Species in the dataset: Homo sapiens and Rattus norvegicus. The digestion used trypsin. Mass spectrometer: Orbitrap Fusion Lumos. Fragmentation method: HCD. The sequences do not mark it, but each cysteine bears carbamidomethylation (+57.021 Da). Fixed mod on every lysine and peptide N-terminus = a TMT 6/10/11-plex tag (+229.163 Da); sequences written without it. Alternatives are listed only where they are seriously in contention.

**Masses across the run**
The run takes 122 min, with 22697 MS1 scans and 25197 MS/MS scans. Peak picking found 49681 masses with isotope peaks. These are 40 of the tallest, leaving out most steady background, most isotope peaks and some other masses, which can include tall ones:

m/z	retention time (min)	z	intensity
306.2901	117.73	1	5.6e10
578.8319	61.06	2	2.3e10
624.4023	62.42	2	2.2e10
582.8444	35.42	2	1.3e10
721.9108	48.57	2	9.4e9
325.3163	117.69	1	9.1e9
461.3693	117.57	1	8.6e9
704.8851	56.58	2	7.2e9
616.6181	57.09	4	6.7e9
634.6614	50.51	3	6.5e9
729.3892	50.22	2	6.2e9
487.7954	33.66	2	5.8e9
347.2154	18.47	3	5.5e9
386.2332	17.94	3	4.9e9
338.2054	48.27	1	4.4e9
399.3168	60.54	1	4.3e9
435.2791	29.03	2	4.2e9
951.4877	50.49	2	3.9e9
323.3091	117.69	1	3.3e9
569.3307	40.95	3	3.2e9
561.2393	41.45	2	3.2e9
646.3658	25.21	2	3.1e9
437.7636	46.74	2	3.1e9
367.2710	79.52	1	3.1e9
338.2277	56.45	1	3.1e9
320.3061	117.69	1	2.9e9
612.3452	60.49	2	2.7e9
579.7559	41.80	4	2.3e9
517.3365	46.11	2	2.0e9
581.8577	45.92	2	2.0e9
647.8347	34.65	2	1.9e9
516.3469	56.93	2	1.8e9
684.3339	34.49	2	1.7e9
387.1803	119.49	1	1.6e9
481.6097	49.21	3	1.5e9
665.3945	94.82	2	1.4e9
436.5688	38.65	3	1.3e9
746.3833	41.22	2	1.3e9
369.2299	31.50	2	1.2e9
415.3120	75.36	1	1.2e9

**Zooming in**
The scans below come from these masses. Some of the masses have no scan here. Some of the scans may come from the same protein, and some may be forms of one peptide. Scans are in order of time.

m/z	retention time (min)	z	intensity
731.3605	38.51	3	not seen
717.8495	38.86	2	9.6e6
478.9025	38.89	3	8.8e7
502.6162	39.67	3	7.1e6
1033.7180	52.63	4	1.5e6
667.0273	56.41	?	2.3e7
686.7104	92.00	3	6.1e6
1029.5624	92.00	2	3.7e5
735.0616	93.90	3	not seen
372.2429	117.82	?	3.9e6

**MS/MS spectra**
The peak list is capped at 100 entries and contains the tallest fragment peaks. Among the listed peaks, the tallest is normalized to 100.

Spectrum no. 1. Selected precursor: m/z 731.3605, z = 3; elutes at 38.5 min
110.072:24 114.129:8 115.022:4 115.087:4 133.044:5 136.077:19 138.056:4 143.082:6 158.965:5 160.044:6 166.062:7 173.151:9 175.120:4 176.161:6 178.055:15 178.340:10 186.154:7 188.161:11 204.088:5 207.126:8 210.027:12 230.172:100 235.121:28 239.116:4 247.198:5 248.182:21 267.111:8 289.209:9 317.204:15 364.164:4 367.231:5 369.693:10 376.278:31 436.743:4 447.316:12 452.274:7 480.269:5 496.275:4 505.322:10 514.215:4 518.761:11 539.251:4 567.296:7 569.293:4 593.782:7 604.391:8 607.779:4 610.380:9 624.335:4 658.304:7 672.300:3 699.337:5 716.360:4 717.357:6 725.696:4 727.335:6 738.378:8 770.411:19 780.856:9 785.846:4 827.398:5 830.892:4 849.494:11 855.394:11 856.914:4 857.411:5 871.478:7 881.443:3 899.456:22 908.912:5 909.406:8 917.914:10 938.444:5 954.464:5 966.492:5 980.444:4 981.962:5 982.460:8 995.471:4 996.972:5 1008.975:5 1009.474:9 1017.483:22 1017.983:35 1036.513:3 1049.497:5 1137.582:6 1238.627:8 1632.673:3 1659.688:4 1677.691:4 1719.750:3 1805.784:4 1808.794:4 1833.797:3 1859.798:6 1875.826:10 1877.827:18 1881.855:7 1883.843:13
What each peak is:
- immonium H, 110.072
- immonium C(cam), 133.044
- immonium Y, 136.077
- tag ion, 230.172
- a1, 289.209
- b1, 317.204
- y1, 376.278
- a2, 452.274
- b2, 480.269
- y2, 505.322
- b3, 567.296
- y8++, 569.293
- y3, 604.391
- b9++, 672.300
- a4, 699.337
- p-NH3+++, 725.696
- b4, 727.335
- b12-H2O++, 785.846
- a5, 827.398
- y6, 849.494
- b5, 855.394
- y13++, 856.914
- y13++ M+1, 857.411
- b14++, 908.912
- b14++ M+1, 909.406
- y14++, 938.444
- b6, 954.464
- y8, 1137.582
- y9, 1238.627
Best hit: SYSCQVTHEGSTVEK and a sodium ion in place of a proton (+21.982 Da), position not fixed by the fragments (confidence 90%)

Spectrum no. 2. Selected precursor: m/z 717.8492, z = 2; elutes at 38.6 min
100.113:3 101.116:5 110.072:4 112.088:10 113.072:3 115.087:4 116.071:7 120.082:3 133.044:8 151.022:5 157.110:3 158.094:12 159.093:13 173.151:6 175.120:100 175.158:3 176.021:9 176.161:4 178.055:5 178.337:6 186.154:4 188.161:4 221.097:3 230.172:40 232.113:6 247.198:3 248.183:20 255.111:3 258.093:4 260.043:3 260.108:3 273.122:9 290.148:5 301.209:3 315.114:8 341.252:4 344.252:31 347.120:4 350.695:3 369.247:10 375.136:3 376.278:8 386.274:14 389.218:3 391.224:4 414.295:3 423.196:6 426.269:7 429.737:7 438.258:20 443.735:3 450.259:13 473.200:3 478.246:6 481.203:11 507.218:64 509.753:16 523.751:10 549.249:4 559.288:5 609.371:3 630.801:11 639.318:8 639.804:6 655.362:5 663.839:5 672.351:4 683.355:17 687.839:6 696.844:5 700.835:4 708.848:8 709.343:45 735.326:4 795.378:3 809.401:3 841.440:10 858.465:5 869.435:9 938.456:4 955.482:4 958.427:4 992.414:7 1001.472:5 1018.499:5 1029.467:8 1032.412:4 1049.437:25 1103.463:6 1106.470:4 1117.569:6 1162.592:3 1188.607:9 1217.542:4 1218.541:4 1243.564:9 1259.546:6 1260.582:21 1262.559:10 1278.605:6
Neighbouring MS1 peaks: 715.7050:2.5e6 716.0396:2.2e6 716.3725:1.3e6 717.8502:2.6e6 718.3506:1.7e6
What each peak is:
- immonium R-NH3, 112.088
- immonium C(cam), 133.044
- y1-H2O, 157.110
- y1-NH3, 158.094
- immonium W, 159.093
- y1, 175.120
- tag ion, 230.172
- y2-NH3, 273.122
- y2, 290.148
- internal-GPC, 315.114
- b4++, 350.695
- internal-CVD, 375.136
- b1, 386.274
- y3, 389.218
- b2-NH3, 426.269
- b5++, 443.735
- b6++, 523.751
- y4, 549.249
- b8++, 630.801
- b4-NH3, 683.355
- p-H2O++, 708.848
- p-NH3++, 709.343
- y5, 735.326
- b5-NH3, 869.435
- y7, 992.414
- b6-NH3, 1029.467
- y8-NH3, 1032.412
- y8, 1049.437
- b8-NH3, 1243.564
- b8, 1260.582
Best hit: RGPCWCVDR (confidence 99%)

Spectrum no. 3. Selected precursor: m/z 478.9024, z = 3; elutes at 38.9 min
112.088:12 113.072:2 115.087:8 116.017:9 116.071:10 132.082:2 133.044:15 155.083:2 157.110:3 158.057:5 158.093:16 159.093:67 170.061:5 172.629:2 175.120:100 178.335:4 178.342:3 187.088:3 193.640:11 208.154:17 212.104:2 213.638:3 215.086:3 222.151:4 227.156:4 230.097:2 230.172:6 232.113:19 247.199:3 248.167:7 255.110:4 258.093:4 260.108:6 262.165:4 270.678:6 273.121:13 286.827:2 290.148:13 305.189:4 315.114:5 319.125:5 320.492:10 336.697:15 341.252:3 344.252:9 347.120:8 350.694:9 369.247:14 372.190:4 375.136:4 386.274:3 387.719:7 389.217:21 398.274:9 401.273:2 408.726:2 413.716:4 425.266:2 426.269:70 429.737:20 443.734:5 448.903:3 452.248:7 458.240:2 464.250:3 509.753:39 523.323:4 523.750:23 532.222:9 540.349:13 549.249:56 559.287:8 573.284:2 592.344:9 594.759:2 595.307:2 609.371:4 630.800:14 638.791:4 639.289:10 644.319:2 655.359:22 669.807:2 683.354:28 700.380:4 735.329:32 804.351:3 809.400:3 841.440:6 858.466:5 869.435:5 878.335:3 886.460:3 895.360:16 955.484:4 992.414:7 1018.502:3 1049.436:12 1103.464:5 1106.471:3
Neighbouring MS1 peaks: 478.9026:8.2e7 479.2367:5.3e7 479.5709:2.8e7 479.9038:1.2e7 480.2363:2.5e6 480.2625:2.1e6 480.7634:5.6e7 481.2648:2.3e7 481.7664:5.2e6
The same neutral mass as scan 2, at another charge and at about the same time. Shared peaks include that scan's b8++, y1, y2, y3, y4, y5, y7 and y8.
What each peak is:
- immonium R-NH3, 112.088
- immonium C(cam), 133.044
- internal-GP, 155.083
- y1-H2O, 157.110
- y1-NH3, 158.093
- immonium W, 159.093
- y1, 175.120
- b1++, 193.640
- b2-NH3++, 213.638
- b2++, 222.151
- internal-PC-CO, 230.097
- tag ion, 230.172
- internal-CV-CO, 232.113
- internal-PC, 258.093
- internal-CV, 260.108
- b3-NH3++, 262.165
- b3++, 270.678
- y2-NH3, 273.121
- y2, 290.148
- internal-GPC, 315.114
- internal-CW-CO, 319.125
- internal-CW, 347.120
- b4++, 350.694
- y3-NH3, 372.190
- internal-CVD, 375.136
- b1, 386.274
- y3, 389.217
- b2-NH3, 426.269
- b5++, 443.734
- b3-NH3, 523.323
- b6++, 523.750
- y4-NH3, 532.222
- b3, 540.349
- y4, 549.249
- b7++, 573.284
- b8++, 630.800
- b4-NH3, 683.354
- b4, 700.380
- y5, 735.329
- a5, 858.466
- b5-NH3, 869.435
- y6-NH3, 878.335
- b5, 886.460
- y6, 895.360
- y7, 992.414
- y8, 1049.436
Best hit: RGPCWCVDR (confidence 99%)

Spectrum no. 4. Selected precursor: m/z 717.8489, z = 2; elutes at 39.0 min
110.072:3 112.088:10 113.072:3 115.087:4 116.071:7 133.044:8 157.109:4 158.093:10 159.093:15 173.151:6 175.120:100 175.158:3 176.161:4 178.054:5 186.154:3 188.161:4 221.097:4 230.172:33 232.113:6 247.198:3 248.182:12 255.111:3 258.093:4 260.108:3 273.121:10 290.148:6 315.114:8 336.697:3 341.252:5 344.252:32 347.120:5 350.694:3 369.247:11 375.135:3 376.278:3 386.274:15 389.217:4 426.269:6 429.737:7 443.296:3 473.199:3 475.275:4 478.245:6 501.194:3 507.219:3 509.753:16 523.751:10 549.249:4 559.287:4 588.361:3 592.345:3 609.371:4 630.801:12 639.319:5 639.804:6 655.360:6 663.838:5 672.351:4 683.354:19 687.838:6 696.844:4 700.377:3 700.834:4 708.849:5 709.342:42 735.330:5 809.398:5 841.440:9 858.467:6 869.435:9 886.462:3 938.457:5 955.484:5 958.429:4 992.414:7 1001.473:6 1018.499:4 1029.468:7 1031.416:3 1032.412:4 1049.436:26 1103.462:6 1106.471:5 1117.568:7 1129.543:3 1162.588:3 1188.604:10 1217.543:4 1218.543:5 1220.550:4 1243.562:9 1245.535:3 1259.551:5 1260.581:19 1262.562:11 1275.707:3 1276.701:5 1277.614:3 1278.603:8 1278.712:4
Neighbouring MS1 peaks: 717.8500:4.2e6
Same precursor as scan 2 and at about the same time. The peaks in common include that scan's b8++, y1, y2, y3, y4, y5, y7 and y8.
What each peak is:
- immonium R-NH3, 112.088
- immonium C(cam), 133.044
- y1-H2O, 157.109
- y1-NH3, 158.093
- immonium W, 159.093
- y1, 175.120
- tag ion, 230.172
- internal-CV-CO, 232.113
- internal-PC, 258.093
- internal-CV, 260.108
- y2-NH3, 273.121
- y2, 290.148
- internal-GPC, 315.114
- internal-CW, 347.120
- b4++, 350.694
- internal-CVD, 375.135
- b1, 386.274
- y3, 389.217
- b2-NH3, 426.269
- b2, 443.296
- internal-GPCW, 501.194
- b6++, 523.751
- y4, 549.249
- b8++, 630.801
- b4-NH3, 683.354
- b4, 700.377
- p-H2O++, 708.849
- p-NH3++, 709.342
- y5, 735.330
- a5, 858.467
- b5-NH3, 869.435
- b5, 886.462
- y7, 992.414
- b6-NH3, 1029.468
- y8-H2O, 1031.416
- y8-NH3, 1032.412
- y8, 1049.436
- b8-NH3, 1243.562
- b8, 1260.581
Best hit: RGPCWCVDR (confidence 99%)

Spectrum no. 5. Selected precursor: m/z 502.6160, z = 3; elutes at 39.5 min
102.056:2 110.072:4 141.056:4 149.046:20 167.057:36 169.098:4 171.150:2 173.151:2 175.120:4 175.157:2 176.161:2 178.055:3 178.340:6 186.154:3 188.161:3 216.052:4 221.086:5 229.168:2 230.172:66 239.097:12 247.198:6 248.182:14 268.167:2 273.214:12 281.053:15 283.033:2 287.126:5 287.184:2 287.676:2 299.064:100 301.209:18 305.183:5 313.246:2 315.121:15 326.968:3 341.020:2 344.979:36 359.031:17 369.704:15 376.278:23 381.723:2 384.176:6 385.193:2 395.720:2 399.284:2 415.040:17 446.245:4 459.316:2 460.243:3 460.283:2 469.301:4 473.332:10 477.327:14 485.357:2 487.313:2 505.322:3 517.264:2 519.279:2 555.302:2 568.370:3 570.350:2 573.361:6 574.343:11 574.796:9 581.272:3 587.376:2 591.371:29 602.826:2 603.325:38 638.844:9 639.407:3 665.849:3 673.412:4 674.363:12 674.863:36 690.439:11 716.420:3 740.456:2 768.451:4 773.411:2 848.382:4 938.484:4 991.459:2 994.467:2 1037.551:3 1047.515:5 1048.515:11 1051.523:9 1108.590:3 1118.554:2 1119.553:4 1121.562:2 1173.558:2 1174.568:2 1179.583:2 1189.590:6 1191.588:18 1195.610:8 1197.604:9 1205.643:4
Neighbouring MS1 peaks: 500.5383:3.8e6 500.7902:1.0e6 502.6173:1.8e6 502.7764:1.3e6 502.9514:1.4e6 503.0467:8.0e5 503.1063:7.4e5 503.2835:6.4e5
What each peak is:
- immonium E, 102.056
- tag ion, 230.172
- a1, 273.214
- b1, 301.209
- y4++, 369.704
- y1, 376.278
- b3, 469.301
- y2, 473.332
- y7++, 519.279
- b4, 568.370
- y3-NH3, 570.350
- y3, 587.376
- y9++, 603.325
- b5, 639.407
- a6, 740.456
- b6, 768.451
- y6, 938.484
- y7, 1037.551
- y8, 1108.590
- y9, 1205.643
Best hit: APAVAEENPK plus a sodium ion in place of a proton (+21.982 Da), site not determined (confidence 90%)

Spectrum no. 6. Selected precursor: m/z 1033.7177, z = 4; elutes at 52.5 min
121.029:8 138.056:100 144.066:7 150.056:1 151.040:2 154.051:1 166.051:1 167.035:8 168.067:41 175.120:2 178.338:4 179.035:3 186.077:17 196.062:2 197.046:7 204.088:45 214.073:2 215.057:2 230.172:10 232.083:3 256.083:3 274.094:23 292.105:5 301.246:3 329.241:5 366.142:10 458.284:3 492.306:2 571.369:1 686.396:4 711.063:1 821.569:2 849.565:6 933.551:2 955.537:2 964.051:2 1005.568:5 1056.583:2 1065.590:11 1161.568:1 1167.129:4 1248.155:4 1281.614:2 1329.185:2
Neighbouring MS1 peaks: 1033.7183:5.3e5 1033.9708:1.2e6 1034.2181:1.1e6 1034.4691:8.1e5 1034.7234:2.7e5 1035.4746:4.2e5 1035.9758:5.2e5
What each peak is:
- HexNAc fragment, 138.056
- HexNAc fragment, 144.066
- HexNAc-2H2O, 168.067
- y1, 175.120
- HexNAc-H2O, 186.077
- HexNAc, 204.088
- tag ion, 230.172
- NeuAc-H2O, 274.094
- NeuAc, 292.105
- a1, 301.246
- b1, 329.241
- HexHexNAc, 366.142
- b2, 492.306
- b9-H2O++, 686.396
- a3, 821.569
- b3, 849.565
- Y0++, 964.051
- Y1++, 1065.590
- Y2++, 1167.129
- Y3++, 1248.155
- Y4++, 1329.185
Best hit: VYKPSAGN[+2204.7724]NSLYR (confidence 90%)

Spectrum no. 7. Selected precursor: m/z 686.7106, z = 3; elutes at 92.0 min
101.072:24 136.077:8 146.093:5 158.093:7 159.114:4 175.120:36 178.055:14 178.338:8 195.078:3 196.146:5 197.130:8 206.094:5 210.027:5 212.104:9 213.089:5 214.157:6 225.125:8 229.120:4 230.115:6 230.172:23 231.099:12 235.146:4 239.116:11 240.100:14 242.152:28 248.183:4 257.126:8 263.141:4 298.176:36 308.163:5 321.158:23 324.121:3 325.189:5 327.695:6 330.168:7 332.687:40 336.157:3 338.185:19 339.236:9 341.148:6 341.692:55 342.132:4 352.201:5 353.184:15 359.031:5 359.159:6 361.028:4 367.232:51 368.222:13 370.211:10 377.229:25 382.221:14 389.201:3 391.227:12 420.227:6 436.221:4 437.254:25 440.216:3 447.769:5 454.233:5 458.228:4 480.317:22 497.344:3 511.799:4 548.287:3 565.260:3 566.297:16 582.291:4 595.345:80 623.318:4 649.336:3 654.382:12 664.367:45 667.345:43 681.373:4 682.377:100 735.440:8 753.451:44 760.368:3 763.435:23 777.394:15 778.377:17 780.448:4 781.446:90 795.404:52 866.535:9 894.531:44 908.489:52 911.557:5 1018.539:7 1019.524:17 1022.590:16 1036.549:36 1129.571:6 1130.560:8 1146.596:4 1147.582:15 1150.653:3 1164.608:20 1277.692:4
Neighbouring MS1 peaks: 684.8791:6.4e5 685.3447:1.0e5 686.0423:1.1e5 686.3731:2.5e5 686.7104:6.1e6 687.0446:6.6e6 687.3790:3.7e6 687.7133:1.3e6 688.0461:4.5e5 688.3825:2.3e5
What each peak is:
- immonium Q, 101.072
- immonium Y, 136.077
- y1-NH3, 158.093
- y1, 175.120
- internal-QT-H2O, 212.104
- internal-TE-H2O, 213.089
- internal-LQ-CO, 214.157
- internal-LD, 229.120
- internal-QT, 230.115
- tag ion, 230.172
- internal-TE, 231.099
- internal-VY-CO, 235.146
- internal-LQ, 242.152
- internal-QQ, 257.126
- internal-VY, 263.141
- b3++, 298.176
- y2-NH3, 321.158
- internal-TEV, 330.168
- b4-H2O++, 332.687
- y2, 338.185
- a1, 339.236
- internal-QTE-H2O, 341.148
- b4++, 341.692
- internal-QTE, 359.159
- b1, 367.232
- internal-LQQ, 370.211
- b5-H2O++, 382.221
- y6-H2O++, 389.201
- b5++, 391.227
- y3-NH3, 420.227
- y3, 437.254
- b6++, 447.769
- internal-QTEV, 458.228
- b2, 480.317
- b7++, 511.799
- y4-H2O, 548.287
- y4, 566.297
- b3, 595.345
- y5-H2O, 649.336
- a4, 654.382
- b4-H2O, 664.367
- y5, 667.345
- b4, 682.377
- a5, 753.451
- b5-H2O, 763.435
- y6-H2O, 777.394
- y6-NH3, 778.377
- b5, 781.446
- y6, 795.404
- a6, 866.535
- b6, 894.531
- y7, 908.489
- y8-H2O, 1018.539
- y8-NH3, 1019.524
- b7, 1022.590
- y8, 1036.549
- y9-H2O, 1146.596
- y9-NH3, 1147.582
- b8, 1150.653
- y9, 1164.608
- y10, 1277.692
Best hit: HLDSVLQQLQTEVYR (confidence 99%)

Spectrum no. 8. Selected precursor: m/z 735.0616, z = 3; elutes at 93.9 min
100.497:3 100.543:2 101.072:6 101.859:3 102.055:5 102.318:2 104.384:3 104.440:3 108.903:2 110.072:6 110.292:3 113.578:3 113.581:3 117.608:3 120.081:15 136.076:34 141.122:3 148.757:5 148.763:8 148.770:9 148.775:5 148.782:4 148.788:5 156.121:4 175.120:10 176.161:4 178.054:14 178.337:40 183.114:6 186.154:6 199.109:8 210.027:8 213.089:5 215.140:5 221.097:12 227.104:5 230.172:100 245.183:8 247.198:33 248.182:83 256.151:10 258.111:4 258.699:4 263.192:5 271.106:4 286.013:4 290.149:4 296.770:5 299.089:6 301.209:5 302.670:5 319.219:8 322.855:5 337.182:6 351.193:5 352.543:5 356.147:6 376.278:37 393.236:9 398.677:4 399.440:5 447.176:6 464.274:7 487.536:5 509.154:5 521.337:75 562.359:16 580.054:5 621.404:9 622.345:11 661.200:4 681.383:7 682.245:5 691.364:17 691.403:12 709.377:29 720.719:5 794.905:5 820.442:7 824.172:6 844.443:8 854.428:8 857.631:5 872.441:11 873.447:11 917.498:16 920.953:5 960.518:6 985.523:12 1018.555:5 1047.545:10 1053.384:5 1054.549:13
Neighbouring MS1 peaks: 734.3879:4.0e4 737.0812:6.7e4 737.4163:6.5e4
What each peak is:
- immonium E, 102.055
- immonium Y, 136.076
- tag ion, 230.172
- internal-PEQ[+0.9840], 356.147
- y1, 376.278
- b1, 393.236
- b2, 464.274
- y2, 562.359
- b4, 622.345
- a5, 681.383
- b5-H2O, 691.364
- y3, 691.403
- b5, 709.377
- y4, 820.442
- a6, 844.443
- b6-H2O, 854.428
- b6, 872.441
- b6 M+1, 873.447
- y5, 917.498
- b7, 985.523
- y6, 1018.555
- b8-H2O, 1054.549
Best hit: YAASSYLSLTPEQ[+0.9840]WK (confidence 99%)

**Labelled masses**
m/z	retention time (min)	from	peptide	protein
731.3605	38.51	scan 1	SYSCQVTHEGSTVEK + a sodium ion in place of a proton (+21.982 Da) (site open)	Immunoglobulin lambda-1 light chain (P0DOX8) (or a close relative)
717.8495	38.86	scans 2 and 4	RGPCWCVDR	IGFBP6
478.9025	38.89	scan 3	RGPCWCVDR	IGFBP6
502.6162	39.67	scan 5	APAVAEENPK with a sodium ion in place of a proton (+21.982 Da) (unlocalised)	IGFBP6
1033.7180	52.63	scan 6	VYKPSAGN[+2204.7724]NSLYR	APOH
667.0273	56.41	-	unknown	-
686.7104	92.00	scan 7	HLDSVLQQLQTEVYR	IGFBP6
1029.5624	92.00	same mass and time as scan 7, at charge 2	HLDSVLQQLQTEVYR	IGFBP6
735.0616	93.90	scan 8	YAASSYLSLTPEQ[+0.9840]WK	Immunoglobulin lambda-1 light chain (P0DOX8) (or a close relative)
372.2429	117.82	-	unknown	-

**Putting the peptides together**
- Scans 1 and 8: 2 peptides of Immunoglobulin lambda-1 light chain (P0DOX8, Homo sapiens). These scans cover residues 176-190 and 194-208 of its 216 residues. Each could also come from a close relative.
- Scans 2, 3, 4, 5 and 7: 3 peptides of Insulin-like growth factor-binding protein 6 (IGFBP6, P24592, Homo sapiens). These scans cover residues 109-118, 166-180 and 209-217 of its 240 residues.